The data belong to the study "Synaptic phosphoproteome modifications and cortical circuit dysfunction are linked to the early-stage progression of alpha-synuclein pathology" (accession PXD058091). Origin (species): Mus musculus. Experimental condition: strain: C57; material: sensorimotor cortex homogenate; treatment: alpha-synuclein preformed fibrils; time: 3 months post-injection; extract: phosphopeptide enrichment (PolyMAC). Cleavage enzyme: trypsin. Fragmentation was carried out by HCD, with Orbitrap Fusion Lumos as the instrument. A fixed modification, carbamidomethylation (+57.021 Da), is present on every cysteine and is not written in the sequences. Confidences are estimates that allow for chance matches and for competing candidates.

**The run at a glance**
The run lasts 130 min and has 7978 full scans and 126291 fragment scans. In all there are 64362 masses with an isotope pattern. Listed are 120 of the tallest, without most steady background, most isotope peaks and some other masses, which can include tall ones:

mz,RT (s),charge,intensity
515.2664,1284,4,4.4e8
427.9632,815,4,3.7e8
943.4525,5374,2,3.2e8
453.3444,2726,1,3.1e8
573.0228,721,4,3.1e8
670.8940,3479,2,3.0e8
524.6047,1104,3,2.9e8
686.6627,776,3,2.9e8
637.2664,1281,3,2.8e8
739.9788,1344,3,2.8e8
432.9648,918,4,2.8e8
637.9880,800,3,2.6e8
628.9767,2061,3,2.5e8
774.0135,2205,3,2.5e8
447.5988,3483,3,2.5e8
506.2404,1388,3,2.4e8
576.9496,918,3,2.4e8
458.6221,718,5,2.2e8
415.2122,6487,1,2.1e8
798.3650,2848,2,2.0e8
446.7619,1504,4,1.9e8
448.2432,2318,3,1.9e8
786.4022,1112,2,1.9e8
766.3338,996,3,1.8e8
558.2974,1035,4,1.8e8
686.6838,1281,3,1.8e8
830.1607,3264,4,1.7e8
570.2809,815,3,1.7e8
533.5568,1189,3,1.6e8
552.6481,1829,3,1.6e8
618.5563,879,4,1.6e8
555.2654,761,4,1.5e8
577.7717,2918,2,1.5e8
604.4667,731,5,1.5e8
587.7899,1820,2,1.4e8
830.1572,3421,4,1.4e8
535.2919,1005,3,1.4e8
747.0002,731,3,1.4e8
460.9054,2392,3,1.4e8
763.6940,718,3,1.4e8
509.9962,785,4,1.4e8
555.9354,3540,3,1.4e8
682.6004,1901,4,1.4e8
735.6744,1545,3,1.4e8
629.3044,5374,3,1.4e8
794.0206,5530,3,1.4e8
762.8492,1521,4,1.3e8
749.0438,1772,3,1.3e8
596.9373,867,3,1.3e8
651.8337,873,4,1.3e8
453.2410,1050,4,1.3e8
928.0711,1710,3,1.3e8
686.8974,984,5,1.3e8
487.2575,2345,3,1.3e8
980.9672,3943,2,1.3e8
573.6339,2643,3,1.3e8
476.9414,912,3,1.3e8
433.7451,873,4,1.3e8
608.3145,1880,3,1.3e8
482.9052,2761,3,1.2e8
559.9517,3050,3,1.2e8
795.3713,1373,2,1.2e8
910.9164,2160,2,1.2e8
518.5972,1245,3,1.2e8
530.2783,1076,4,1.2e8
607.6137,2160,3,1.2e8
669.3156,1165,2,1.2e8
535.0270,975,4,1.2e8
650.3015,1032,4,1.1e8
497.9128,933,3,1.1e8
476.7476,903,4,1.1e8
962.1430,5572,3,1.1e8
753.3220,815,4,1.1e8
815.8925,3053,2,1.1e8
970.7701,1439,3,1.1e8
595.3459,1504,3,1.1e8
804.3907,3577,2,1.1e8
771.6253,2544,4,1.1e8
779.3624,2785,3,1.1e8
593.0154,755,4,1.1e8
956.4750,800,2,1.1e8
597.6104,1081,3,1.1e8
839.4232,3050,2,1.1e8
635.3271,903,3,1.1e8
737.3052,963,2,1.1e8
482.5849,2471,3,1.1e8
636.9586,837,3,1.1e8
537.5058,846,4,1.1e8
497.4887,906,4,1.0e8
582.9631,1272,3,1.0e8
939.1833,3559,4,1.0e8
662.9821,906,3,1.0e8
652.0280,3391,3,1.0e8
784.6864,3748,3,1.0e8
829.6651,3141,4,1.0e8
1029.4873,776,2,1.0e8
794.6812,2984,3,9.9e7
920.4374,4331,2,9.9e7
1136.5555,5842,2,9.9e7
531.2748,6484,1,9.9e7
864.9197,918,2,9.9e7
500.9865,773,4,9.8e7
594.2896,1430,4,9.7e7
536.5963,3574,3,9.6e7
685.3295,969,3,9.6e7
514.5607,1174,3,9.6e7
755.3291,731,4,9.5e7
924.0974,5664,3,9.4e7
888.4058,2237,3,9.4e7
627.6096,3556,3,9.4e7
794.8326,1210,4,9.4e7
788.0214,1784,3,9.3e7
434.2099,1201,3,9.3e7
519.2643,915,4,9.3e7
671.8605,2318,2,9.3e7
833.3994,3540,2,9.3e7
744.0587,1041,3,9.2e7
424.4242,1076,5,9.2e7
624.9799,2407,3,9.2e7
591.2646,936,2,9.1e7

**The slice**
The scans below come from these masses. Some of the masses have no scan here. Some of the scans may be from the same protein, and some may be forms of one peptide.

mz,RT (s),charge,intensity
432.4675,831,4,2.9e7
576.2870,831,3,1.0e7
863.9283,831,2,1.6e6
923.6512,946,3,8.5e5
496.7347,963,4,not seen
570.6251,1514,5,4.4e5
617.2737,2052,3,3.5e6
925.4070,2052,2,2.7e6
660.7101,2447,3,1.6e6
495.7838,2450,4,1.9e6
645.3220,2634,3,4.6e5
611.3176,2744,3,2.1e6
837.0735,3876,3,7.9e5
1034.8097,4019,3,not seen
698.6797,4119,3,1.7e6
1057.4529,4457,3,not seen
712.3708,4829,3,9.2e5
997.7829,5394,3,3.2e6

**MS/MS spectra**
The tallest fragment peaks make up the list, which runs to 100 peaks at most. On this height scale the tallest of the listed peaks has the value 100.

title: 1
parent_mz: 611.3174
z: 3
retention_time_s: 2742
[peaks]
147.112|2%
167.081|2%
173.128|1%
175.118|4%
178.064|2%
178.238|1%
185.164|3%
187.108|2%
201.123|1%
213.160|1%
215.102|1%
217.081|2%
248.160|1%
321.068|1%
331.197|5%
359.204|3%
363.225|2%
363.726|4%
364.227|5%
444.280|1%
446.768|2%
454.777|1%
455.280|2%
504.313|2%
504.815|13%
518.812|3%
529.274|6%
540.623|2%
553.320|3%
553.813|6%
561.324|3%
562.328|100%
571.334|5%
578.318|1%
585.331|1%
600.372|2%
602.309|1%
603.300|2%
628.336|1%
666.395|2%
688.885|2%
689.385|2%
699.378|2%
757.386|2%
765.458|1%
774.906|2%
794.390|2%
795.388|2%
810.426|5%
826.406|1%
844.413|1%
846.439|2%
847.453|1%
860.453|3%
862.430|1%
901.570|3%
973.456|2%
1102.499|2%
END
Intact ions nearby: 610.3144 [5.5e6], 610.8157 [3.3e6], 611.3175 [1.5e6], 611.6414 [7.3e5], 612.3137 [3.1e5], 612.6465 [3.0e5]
Hits: unidentified

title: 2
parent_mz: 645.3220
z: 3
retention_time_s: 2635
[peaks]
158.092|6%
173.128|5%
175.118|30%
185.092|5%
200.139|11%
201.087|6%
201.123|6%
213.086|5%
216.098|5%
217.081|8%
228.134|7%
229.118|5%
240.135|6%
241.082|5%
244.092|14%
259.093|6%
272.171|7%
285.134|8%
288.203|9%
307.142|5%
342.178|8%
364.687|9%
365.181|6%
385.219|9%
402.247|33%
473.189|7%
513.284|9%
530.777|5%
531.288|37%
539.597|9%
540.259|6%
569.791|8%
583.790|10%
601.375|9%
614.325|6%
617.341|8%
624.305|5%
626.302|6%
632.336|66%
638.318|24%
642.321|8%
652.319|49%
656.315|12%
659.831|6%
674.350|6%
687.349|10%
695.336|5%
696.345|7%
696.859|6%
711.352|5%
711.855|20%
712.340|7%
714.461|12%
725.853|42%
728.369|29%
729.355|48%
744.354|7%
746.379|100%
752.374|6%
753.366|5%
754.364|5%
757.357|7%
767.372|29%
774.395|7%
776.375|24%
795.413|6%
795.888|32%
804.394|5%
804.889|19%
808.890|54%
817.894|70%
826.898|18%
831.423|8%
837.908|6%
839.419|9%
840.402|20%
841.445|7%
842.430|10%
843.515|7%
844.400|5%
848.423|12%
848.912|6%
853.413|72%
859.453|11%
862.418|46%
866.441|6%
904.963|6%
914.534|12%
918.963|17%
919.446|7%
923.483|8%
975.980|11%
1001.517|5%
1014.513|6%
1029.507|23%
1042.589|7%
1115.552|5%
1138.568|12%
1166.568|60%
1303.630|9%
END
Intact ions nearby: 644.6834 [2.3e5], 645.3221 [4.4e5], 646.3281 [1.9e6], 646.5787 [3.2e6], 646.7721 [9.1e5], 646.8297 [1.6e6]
Hits:
1) MKEEMDGAQAELNALKR	0.90
Protein: Tumor susceptibility gene 101 protein (Tsg101, Q61187)
Interpreted peaks: 158.092 is y1-NH3+; 175.118 is y1+; 200.139 is y3-NH3++; 513.284 is y9-NH3++; 601.375 is y5+; 714.461 is y6+; 837.908 is y15++; 843.515 is y7+; 914.534 is y8+; 1042.589 is y9+

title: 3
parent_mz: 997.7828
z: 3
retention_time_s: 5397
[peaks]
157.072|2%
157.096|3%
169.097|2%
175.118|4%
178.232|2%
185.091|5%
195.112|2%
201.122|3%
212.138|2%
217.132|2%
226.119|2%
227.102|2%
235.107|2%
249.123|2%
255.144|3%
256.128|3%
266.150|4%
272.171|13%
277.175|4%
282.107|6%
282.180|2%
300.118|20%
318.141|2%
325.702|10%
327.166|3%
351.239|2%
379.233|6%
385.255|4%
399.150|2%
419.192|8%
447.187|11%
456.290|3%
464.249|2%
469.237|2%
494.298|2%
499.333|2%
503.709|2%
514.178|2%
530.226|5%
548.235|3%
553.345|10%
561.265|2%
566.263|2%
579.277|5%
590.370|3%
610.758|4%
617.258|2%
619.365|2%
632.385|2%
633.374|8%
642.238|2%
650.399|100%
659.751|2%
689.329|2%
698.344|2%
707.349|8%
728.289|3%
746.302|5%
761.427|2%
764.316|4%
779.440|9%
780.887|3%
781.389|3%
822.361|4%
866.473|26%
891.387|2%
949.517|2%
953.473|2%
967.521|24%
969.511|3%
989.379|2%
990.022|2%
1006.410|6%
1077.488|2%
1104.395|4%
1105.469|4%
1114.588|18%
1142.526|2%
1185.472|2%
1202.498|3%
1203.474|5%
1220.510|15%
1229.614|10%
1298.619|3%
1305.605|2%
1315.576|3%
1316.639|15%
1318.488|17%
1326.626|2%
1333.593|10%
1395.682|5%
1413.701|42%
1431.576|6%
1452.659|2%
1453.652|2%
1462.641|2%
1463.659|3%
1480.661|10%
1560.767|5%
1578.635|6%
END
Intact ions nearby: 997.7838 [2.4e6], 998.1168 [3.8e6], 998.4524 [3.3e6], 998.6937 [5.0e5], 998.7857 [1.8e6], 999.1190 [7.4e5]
Hits:
1) KTSFDQDS[Phospho]DVDIFPSDFTSEPPALPR	0.99
Protein: DNA topoisomerase 2-beta (Top2b, Q64511)
Interpreted peaks: 157.096 is internal PS-CO; 169.097 is internal PA; 175.118 is y1+; 185.091 is internal PS; 195.112 is internal PP; 212.138 is b2-H2O+; 227.102 is internal EP; 235.107 is internal SF; 249.123 is internal FT; 255.144 is y2-NH3+; 266.150 is internal PPA; 272.171 is y2+; 277.175 is y5++; 282.107 is internal PSD-H2O; 282.180 is internal PAL; 300.118 is internal PSD; 325.702 is y6++; 379.233 is internal PPAL; 385.255 is y3+; 447.187 is internal FPSD; 456.290 is y4+; 464.249 is b4+; 503.709 is b9-H3PO4++; 548.235 is internal PSDFT; 553.345 is y5+; 561.265 is b5-H2O+; 579.277 is b5+; 610.758 is b11-H3PO4++; 633.374 is y6-NH3+; 650.399 is y6+; 659.751 is b11++; 689.329 is b6-H2O+; 698.344 is y13-H2O++; 761.427 is y7-H2O+; 779.440 is y7+; 780.887 is y14++; 781.389 is y14++ isotope; 822.361 is b7+; 866.473 is y8+; 891.387 is b8-H3PO4+; 949.517 is y9-H2O+; 967.521 is y9+; 1006.410 is b9-H3PO4+; 1104.395 is b9+; 1105.469 is b10-H3PO4+; 1114.588 is y10+; 1220.510 is b11-H3PO4+; 1229.614 is y11+; 1316.639 is y12+; 1318.488 is b11+; 1333.593 is b12-H3PO4+; 1395.682 is y13-H2O+; 1413.701 is y13+; 1431.576 is b12+; 1480.661 is b13-H3PO4+; 1560.767 is y14+; 1578.635 is b13+

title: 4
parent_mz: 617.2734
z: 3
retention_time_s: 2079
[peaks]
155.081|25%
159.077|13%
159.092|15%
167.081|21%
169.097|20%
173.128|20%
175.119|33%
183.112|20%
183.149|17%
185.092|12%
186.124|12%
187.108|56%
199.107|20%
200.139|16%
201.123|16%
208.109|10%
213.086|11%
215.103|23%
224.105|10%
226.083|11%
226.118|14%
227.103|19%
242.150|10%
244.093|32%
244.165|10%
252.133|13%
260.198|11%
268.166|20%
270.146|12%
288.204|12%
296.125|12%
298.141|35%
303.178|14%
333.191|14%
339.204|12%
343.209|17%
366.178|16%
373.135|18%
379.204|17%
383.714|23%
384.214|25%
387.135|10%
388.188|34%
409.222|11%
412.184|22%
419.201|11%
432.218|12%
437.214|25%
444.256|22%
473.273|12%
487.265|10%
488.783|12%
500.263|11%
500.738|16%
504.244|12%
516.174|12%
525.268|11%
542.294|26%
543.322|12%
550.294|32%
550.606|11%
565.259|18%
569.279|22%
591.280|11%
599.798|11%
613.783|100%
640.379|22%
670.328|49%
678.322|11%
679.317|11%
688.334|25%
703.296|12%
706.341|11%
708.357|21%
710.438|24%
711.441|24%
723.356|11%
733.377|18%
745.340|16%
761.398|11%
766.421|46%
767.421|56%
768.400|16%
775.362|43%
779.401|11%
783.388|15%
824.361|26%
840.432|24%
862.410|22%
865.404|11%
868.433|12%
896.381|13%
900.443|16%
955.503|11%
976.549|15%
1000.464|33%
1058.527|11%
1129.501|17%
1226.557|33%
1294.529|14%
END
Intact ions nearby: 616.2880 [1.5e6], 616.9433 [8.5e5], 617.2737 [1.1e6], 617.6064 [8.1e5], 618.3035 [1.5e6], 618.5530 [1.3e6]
Hits:
1) S[Phospho]VENLPECGITHEQR picked at isotope +1	0.90
Protein: Phosphatidylinositol 4-kinase beta (Pi4kb, Q8BKC8)
Interpreted peaks: 169.097 is b2-H3PO4+; 175.119 is y1+; 298.141 is b3-H3PO4+; 303.178 is y2+; 387.135 is internal PEC; 409.222 is internal GITH; 412.184 is b4-H3PO4+; 432.218 is y3+; 500.738 is y8++; 525.268 is b5-H3PO4+; 565.259 is y9++; 569.279 is y4+; 613.783 is y10++; 670.328 is y5+; 840.432 is y7+; 1000.464 is y8+; 1129.501 is y9+; 1226.557 is y10+

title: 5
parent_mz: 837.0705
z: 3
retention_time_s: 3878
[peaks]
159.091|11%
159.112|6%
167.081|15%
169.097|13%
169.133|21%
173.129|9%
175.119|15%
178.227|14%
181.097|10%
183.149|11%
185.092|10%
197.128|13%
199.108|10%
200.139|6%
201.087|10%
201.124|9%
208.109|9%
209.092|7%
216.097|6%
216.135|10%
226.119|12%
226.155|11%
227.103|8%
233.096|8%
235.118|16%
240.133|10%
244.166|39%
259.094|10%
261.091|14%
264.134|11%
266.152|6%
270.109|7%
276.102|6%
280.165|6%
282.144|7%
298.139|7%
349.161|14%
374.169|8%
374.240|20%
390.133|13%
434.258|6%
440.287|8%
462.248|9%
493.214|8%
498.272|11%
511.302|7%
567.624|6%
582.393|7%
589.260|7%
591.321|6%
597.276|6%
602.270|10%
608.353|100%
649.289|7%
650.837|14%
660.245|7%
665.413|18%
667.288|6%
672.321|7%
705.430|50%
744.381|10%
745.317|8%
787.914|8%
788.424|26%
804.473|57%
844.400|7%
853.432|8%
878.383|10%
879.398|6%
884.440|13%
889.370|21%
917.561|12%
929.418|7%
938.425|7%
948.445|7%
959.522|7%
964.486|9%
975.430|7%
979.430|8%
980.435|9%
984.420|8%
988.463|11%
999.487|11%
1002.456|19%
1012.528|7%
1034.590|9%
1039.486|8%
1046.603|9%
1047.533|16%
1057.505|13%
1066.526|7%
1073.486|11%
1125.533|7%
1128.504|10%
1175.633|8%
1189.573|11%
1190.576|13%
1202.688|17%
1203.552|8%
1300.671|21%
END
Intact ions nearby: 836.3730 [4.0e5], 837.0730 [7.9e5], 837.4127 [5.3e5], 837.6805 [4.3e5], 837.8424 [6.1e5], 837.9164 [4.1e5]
Hits:
1) DGNKSQDSGIAEMEELPVPHNIK picked at isotope +1	0.99
Protein: Phytanoyl-CoA hydroxylase-interacting protein-like (Phyhipl, Q8BGT8)
Interpreted peaks: 349.161 is internal PHN; 374.240 is y3+; 390.133 is internal EME; 462.248 is internal PHNI; 493.214 is b10-NH3++; 511.302 is y4+; 591.321 is y5-NH3+; 608.353 is y5+; 667.288 is b13++; 745.317 is b7+; 804.473 is y7+; 889.370 is b9+; 917.561 is y8+; 1002.456 is b10+; 1046.603 is y9+; 1047.533 is y19++; 1073.486 is b11+; 1175.633 is y10+

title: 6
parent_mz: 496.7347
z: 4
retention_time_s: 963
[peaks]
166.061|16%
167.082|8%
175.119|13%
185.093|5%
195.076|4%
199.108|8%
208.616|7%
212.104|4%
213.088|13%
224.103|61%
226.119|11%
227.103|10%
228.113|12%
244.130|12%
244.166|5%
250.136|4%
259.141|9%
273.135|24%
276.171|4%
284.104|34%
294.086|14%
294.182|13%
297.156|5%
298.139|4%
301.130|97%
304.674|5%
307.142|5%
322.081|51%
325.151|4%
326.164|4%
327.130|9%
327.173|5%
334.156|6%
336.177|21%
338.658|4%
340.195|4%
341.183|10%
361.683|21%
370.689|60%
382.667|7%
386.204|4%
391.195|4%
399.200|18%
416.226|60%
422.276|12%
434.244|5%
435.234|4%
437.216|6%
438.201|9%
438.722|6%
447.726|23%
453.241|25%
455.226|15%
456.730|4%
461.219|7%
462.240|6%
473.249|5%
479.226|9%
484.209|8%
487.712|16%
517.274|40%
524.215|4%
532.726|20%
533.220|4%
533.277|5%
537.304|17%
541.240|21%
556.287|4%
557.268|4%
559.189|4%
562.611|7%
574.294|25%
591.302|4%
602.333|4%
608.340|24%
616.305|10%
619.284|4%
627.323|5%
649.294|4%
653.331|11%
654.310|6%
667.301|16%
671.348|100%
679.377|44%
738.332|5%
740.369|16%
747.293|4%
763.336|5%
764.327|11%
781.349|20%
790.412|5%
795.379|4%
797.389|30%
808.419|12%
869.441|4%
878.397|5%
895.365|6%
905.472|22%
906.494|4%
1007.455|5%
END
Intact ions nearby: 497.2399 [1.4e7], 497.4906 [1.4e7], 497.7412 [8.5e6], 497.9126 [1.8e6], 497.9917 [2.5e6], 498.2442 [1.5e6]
Hits: no reliable match
Part of the spectrum fits: YHPDKNPDNPEAADKFK/4 at m/z 497.24, with 294.182 is y2+; 301.130 is b2+; 422.276 is y3+; 537.304 is y4+; 608.340 is y5+; 679.377 is y6+; 808.419 is y7+; 905.472 is y8+

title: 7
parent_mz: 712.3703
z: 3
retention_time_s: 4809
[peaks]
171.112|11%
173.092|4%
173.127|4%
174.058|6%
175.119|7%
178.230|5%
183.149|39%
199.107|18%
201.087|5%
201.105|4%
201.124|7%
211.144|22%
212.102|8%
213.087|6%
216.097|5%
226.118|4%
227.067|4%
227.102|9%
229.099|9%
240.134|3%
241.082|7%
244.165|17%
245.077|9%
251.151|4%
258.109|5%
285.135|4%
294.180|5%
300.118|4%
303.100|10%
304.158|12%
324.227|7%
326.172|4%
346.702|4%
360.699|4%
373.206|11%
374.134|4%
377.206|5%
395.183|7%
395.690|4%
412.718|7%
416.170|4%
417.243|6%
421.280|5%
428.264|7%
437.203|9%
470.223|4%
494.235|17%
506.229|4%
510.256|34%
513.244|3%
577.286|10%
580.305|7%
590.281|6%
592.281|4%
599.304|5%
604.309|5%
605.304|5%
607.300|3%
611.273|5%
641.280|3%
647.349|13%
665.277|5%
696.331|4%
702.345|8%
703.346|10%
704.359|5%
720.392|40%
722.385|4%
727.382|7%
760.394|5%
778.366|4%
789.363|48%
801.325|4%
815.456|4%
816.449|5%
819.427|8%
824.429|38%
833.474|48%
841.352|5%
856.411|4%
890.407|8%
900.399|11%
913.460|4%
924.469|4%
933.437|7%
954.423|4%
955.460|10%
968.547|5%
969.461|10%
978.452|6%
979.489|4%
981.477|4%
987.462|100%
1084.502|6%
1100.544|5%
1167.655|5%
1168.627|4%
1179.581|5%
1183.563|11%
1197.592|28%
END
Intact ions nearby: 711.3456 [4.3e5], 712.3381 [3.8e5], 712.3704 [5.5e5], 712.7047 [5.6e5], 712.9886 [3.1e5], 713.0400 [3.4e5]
Hits: no confident match

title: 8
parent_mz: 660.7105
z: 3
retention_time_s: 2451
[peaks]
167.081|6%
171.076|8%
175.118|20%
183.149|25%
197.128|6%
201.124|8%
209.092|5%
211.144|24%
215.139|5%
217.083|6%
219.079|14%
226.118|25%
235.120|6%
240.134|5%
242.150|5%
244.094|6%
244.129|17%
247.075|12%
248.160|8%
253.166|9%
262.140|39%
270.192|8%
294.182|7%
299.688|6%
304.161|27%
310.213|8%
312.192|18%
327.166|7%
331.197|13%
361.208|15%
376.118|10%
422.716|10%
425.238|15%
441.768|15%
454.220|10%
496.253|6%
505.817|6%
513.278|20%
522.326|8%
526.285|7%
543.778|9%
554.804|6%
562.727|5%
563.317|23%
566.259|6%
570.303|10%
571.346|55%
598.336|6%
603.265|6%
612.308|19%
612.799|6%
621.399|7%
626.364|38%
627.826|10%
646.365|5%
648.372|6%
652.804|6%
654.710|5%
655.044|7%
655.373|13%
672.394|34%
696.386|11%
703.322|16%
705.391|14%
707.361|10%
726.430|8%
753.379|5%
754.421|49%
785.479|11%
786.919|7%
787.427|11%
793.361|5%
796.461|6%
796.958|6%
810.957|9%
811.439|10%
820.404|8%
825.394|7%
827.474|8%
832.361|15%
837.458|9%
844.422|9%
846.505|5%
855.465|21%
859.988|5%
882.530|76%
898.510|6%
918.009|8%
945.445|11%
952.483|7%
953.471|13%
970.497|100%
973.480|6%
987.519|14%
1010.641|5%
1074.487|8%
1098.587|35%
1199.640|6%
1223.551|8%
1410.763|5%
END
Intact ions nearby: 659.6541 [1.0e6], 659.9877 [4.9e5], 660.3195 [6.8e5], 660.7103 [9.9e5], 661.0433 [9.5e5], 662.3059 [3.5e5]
Hits:
1) LRNELQTDKPITPLVDK	0.99
Protein: Damage-control phosphatase ARMT1 (Armt1, A6H630)
Interpreted peaks: 183.149 is internal PI-CO; 197.128 is internal IT-H2O; 211.144 is internal PI; 215.139 is internal IT; 217.083 is internal TD; 242.150 is internal LQ; 244.094 is internal NE; 244.129 is y2-H2O+; 253.166 is b2-NH3+; 262.140 is y2+; 270.192 is b2+; 294.182 is internal PIT-H2O; 310.213 is internal PLV; 312.192 is internal PIT; 361.208 is y3+; 425.238 is internal PLVD; 441.768 is y8++; 496.253 is b4-NH3+; 505.817 is y9++; 513.278 is b4+; 522.326 is internal PITPL; 571.346 is y5+; 621.399 is internal PITPLV; 626.364 is b5+; 654.710 is precursor-H2O+++; 655.044 is precursor-H2O+++ isotope; 655.373 is y6-NH3+; 672.394 is y6+; 696.386 is b12-H2O++; 705.391 is b12++; 726.430 is a6+; 754.421 is b6+; 785.479 is y7+; 827.474 is a7+; 837.458 is b7-H2O+; 855.465 is b7+; 859.988 is b15++; 882.530 is y8+; 952.483 is b8-H2O+; 953.471 is b8-NH3+; 970.497 is b8+; 1098.587 is b9+
Apparently also in the isolation window: DMELEHFDER/2 at m/z 660.78, with 175.118 is y1+; 247.075 is b2+; 304.161 is y2+; 376.118 is b3+; 566.259 is y4+; 832.361 is y6+; 945.445 is y7+; 1074.487 is y8+

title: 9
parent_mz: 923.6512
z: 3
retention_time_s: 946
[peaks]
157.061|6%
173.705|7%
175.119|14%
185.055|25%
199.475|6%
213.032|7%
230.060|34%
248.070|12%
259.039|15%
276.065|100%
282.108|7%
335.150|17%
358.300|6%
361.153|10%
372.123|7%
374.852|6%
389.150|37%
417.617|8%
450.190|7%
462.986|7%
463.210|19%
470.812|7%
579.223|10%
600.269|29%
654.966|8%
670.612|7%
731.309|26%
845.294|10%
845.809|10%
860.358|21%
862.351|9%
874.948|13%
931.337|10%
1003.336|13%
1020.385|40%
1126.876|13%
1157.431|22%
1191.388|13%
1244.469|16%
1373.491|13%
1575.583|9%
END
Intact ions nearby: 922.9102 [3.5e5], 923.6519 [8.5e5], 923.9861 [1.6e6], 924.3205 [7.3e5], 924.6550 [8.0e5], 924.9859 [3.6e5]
Hits:
1) CDLEDDCGDNSDESHCEMHQCR	0.99
Protein: Sortilin-related receptor (Sorl1, O88307)
Interpreted peaks: 175.119 is y1+; 248.070 is a2+; 276.065 is b2+; 335.150 is y2+; 361.153 is a3+; 389.150 is b3+; 463.210 is y3+; 579.223 is y8++; 600.269 is y4+; 731.309 is y5+; 860.358 is y6+; 931.337 is y15++; 1020.385 is y7+; 1157.431 is y8+; 1244.469 is y9+; 1575.583 is y12+

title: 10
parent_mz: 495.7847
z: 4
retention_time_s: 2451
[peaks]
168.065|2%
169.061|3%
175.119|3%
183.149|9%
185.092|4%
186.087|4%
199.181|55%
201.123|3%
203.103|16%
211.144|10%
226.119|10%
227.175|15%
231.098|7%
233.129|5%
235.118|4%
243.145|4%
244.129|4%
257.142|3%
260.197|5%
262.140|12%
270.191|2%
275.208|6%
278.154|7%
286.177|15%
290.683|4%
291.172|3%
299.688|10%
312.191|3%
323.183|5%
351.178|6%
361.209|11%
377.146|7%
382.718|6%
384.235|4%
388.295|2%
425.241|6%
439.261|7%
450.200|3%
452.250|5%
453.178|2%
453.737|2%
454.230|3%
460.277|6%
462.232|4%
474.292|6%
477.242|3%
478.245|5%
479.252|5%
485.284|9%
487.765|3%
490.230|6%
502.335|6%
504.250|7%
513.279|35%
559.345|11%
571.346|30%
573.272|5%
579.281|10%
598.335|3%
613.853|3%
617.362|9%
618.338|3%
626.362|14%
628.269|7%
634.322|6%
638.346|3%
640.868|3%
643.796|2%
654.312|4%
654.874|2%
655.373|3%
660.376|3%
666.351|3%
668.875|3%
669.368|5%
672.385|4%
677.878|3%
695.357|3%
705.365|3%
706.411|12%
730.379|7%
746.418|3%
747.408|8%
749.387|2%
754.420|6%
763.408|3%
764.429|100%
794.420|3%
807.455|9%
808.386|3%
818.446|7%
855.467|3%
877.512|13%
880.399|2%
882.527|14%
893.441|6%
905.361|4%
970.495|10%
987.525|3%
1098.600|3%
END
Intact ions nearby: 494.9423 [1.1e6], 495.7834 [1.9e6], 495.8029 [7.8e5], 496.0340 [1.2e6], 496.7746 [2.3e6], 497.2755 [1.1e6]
The same neutral mass as scan 8, at another charge and at about the same time. The peaks in common include that scan's b7+, b8+, b9+, y2+, y3+, y5+, y6+ and y8+.
Hits:
1) LRNELQTDKPITPLVDK	0.99
Protein: Damage-control phosphatase ARMT1 (Armt1, A6H630)
Interpreted peaks: 244.129 is y2-H2O+; 257.142 is b4++; 262.140 is y2+; 270.191 is b2+; 286.177 is y5++; 312.191 is internal PIT; 361.209 is y3+; 384.235 is b3+; 425.241 is internal PLVD; 474.292 is y4+; 477.242 is b8-NH3++; 485.284 is a4+; 513.279 is b4+; 571.346 is y5+; 613.853 is y11++; 626.362 is b5+; 654.874 is b11++; 655.373 is y6-NH3+; 668.875 is y12-H2O++; 669.368 is y12-NH3++; 672.385 is y6+; 677.878 is y12++; 754.420 is b6+; 855.467 is b7+; 882.527 is y8+; 970.495 is b8+; 1098.600 is b9+
Apparently also in the isolation window: ANTFVAELK/2 at m/z 496.77, with 186.087 is b2+; 260.197 is y2+; 460.277 is y4+; 559.345 is y5+; 706.411 is y6+; 807.455 is y7+

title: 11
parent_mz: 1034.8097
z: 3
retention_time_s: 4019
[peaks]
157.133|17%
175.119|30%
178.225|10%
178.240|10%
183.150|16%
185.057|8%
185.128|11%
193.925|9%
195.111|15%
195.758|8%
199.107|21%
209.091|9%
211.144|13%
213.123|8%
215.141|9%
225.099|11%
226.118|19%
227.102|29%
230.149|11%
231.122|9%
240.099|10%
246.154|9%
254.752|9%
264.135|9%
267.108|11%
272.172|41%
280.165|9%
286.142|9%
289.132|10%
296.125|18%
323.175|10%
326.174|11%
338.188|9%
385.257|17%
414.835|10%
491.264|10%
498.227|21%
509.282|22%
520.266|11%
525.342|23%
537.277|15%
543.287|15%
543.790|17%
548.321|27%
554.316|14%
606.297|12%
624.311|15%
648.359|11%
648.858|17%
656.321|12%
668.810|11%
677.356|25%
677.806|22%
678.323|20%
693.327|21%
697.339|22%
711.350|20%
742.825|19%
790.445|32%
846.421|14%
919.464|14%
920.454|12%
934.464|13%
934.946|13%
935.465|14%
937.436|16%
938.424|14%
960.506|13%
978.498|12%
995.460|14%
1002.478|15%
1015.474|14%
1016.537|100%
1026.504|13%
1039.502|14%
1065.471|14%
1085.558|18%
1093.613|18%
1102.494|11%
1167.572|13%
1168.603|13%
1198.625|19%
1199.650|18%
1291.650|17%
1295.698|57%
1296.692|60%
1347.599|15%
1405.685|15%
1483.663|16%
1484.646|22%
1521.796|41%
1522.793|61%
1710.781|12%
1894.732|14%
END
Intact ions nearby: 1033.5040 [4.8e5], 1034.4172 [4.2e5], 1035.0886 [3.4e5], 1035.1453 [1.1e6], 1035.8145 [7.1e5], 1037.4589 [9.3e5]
Hits:
1) ALQSHSSPECKEEPEPLS[Phospho]PELEYIPR	0.99
Protein: Probable thioesterase PNKD (Pnkd, Q69ZP3)
Interpreted peaks: 157.133 is a2+; 175.119 is y1+; 185.128 is b2+; 272.172 is y2+; 385.257 is y3+; 509.282 is a5+; 537.277 is b5+; 543.287 is y9-H3PO4++; 543.790 is y9-H3PO4++ isotope; 548.321 is y4+; 606.297 is b6-H2O+; 624.311 is b6+; 648.359 is y11-H3PO4++; 648.858 is y11-H3PO4++ isotope; 668.810 is b12-H2O++; 677.356 is y5+; 677.806 is b12++; 693.327 is b7-H2O+; 697.339 is y11++; 711.350 is b7+; 790.445 is y6+; 937.436 is b9+; 1016.537 is y8+; 1085.558 is y9-H3PO4+; 1295.698 is y11-H3PO4+; 1296.692 is y11-H3PO4+ isotope; 1483.663 is b13+; 1521.796 is y13-H3PO4+; 1522.793 is y13-H3PO4+ isotope

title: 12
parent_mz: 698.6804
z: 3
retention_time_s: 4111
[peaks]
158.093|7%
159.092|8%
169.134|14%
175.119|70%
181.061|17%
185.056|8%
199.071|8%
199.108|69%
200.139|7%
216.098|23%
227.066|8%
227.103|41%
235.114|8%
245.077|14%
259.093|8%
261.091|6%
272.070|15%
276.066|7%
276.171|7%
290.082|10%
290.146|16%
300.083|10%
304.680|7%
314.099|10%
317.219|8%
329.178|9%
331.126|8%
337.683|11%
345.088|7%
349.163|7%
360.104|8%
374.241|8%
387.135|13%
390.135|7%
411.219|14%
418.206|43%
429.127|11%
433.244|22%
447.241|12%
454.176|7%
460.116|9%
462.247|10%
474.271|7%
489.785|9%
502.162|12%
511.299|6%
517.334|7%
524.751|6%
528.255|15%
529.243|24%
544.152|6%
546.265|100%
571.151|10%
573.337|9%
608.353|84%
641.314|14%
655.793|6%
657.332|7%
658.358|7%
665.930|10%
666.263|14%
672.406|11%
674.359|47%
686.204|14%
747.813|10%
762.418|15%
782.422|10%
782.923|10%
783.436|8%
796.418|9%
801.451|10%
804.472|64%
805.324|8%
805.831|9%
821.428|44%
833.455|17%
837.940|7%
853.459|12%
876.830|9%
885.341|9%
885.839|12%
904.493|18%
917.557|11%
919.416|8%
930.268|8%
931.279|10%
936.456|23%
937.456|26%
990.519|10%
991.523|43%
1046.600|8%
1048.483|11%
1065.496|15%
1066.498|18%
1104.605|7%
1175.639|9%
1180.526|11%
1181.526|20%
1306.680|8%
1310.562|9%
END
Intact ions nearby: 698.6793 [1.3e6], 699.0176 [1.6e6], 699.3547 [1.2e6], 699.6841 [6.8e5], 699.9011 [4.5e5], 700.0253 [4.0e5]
Hits:
1) SQDSGIAEMEELPVPHNIK	0.99
Protein: Phytanoyl-CoA hydroxylase-interacting protein-like (Phyhipl, Q8BGT8)
Interpreted peaks: 199.071 is b2-NH3+; 216.098 is b2+; 304.680 is y5++; 314.099 is b3-NH3+; 331.126 is b3+; 374.241 is y3+; 511.299 is y4+; 608.353 is y5+; 804.472 is y7+; 917.557 is y8+; 1046.600 is y9+; 1175.639 is y10+; 1306.680 is y11+

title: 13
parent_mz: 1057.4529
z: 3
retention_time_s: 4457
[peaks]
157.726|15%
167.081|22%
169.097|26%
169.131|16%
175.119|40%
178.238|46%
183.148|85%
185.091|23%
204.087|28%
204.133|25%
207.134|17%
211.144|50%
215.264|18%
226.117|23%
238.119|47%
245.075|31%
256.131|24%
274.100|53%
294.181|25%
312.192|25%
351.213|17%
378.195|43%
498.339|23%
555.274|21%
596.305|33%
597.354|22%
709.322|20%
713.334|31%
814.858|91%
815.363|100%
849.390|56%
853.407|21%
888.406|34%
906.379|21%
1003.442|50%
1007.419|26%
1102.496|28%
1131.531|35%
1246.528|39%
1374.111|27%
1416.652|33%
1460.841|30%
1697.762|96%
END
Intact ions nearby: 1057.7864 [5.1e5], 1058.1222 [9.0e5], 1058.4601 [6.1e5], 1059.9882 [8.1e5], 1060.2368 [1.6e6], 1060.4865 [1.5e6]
Hits:
1) ASPITNDGEDEFVPS[Phospho]DGLDKDEYAFSSGK	0.90
Protein: DNA topoisomerase 2-beta (Top2b, Q64511)
Interpreted peaks: 204.133 is y2+; 238.119 is b3-H2O+; 256.131 is b3+; 294.181 is internal PIT-H2O; 312.192 is internal PIT; 378.195 is y4+; 596.305 is y6+; 849.390 is y16-H3PO4++; 888.406 is y8+; 1003.442 is y9+; 1131.531 is y10+; 1416.652 is y13+; 1697.762 is y16-H3PO4+

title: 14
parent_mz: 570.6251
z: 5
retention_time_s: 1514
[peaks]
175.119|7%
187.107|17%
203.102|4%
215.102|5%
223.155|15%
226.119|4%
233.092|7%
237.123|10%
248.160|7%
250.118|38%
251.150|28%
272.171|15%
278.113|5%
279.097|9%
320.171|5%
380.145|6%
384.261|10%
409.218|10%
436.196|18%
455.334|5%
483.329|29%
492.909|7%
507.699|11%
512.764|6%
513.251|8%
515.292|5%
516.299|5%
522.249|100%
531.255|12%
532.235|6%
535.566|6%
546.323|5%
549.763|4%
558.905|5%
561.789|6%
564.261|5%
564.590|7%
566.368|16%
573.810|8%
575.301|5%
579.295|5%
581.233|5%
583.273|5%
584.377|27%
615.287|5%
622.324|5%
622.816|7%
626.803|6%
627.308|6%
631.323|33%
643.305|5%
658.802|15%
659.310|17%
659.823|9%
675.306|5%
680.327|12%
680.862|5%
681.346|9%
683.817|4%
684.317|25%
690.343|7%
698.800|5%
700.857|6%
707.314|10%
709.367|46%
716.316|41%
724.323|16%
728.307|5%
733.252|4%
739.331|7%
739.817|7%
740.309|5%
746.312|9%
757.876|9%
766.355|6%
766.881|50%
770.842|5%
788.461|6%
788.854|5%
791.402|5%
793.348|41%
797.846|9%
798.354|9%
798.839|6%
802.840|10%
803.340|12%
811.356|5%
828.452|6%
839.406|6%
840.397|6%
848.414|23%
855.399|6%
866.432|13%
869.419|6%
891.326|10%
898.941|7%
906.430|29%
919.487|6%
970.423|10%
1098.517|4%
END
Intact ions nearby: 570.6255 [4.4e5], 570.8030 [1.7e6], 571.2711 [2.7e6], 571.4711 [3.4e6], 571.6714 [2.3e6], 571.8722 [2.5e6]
Hits:
1) HCDGLRDCPDGSDEQHCEPFCTR picked at isotope +1	0.45
2) something unlisted	0.55
Protein: Sortilin-related receptor (Sorl1, O88307), if the peptide is right
Interpreted peaks: 175.119 is y1+; 436.196 is y3+; 507.699 is b8++; 583.273 is y4+; 680.327 is y5+; 739.331 is b6+

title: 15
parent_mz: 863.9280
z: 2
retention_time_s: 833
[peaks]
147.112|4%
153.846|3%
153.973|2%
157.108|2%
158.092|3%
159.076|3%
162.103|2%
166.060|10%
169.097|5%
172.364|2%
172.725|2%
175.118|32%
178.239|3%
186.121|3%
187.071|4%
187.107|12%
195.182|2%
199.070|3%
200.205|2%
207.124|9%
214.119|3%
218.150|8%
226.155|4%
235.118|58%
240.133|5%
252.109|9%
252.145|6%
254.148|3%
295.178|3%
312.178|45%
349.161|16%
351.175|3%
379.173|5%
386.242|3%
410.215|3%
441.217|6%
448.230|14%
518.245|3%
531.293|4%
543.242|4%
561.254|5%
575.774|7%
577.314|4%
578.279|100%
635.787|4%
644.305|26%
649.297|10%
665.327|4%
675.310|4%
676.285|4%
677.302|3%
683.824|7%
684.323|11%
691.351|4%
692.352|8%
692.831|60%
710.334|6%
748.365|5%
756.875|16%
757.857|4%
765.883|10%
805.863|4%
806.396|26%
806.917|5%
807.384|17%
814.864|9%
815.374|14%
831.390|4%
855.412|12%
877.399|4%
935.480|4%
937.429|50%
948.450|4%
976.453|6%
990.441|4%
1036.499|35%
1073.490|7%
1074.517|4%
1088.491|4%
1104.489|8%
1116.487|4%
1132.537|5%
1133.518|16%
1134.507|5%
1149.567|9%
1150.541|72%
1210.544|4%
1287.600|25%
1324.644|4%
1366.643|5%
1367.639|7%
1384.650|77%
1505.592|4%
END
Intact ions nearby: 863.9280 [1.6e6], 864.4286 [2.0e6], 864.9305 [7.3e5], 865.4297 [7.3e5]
Hits:
1) DVKPHNVMIDHEHR	0.99
Protein: Casein kinase II subunit alpha (Csnk2a1, Q60737)
Interpreted peaks: 157.108 is y1-H2O+; 158.092 is y1-NH3+; 175.118 is y1+; 187.107 is a2+; 207.124 is internal PH-CO; 214.119 is internal NV; 226.155 is internal KP; 235.118 is internal PH; 252.109 is internal HN; 312.178 is y2+; 349.161 is internal PHN; 351.175 is internal HNV; 441.217 is y3+; 448.230 is internal PHNV; 561.254 is y4-NH3+; 575.774 is y9++; 577.314 is b5+; 578.279 is y4+; 635.787 is y10-NH3++; 644.305 is y10++; 676.285 is y5-NH3+; 683.824 is y11-H2O++; 684.323 is y11-NH3++; 691.351 is b6+; 692.352 is internal PHNVMI; 692.831 is y11++; 748.365 is y12-NH3++; 756.875 is y12++; 806.396 is y6+; 855.412 is precursor-NH3++; 937.429 is y7+; 1036.499 is y8+; 1132.537 is b10-NH3+; 1133.518 is y9-NH3+; 1149.567 is b10+; 1150.541 is y9+; 1287.600 is y10+; 1366.643 is y11-H2O+; 1367.639 is y11-H2O+ isotope; 1384.650 is y11+

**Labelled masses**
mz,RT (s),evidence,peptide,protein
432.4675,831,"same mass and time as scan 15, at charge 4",DVKPHNVMIDHEHR,Csnk2a1
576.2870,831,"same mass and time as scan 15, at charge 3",DVKPHNVMIDHEHR,Csnk2a1
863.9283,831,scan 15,DVKPHNVMIDHEHR,Csnk2a1
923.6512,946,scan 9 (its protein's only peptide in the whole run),CDLEDDCGDNSDESHCEMHQCR,Sorl1 (rests on one peptide)
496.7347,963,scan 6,unlabelled,-
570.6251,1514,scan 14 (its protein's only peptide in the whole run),HCDGLRDCPDGSDEQHCEPFCTR picked at isotope +1 (only a guess),"Sorl1, if the peptide is right (rests on one peptide)"
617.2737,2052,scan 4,S[Phospho]VENLPECGITHEQR picked at isotope +1,Pi4kb
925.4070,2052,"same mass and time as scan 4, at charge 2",S[Phospho]VENLPECGITHEQR picked at isotope +1,Pi4kb
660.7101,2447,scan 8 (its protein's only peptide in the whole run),LRNELQTDKPITPLVDK,Armt1 (rests on one peptide)
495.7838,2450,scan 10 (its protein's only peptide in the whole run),LRNELQTDKPITPLVDK,Armt1 (rests on one peptide)
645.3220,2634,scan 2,MKEEMDGAQAELNALKR,Tsg101
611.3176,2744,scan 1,unlabelled,-
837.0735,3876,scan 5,DGNKSQDSGIAEMEELPVPHNIK picked at isotope +1,Phyhipl
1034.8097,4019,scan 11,ALQSHSSPECKEEPEPLS[Phospho]PELEYIPR,Pnkd
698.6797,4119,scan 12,SQDSGIAEMEELPVPHNIK,Phyhipl
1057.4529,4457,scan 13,ASPITNDGEDEFVPS[Phospho]DGLDKDEYAFSSGK,Top2b
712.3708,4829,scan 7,unlabelled,-
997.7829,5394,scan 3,KTSFDQDS[Phospho]DVDIFPSDFTSEPPALPR,Top2b

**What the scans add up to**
- Scans 3 and 13: 2 peptides of DNA topoisomerase 2-beta (Top2b, Q64511). These scans cover residues 1386-1414 and 1561-1586 of its 1612 residues.
- Scans 5 and 12: 2 peptides of Phytanoyl-CoA hydroxylase-interacting protein-like (Phyhipl, Q8BGT8). These scans cover residues 34-56 of its 375 residues.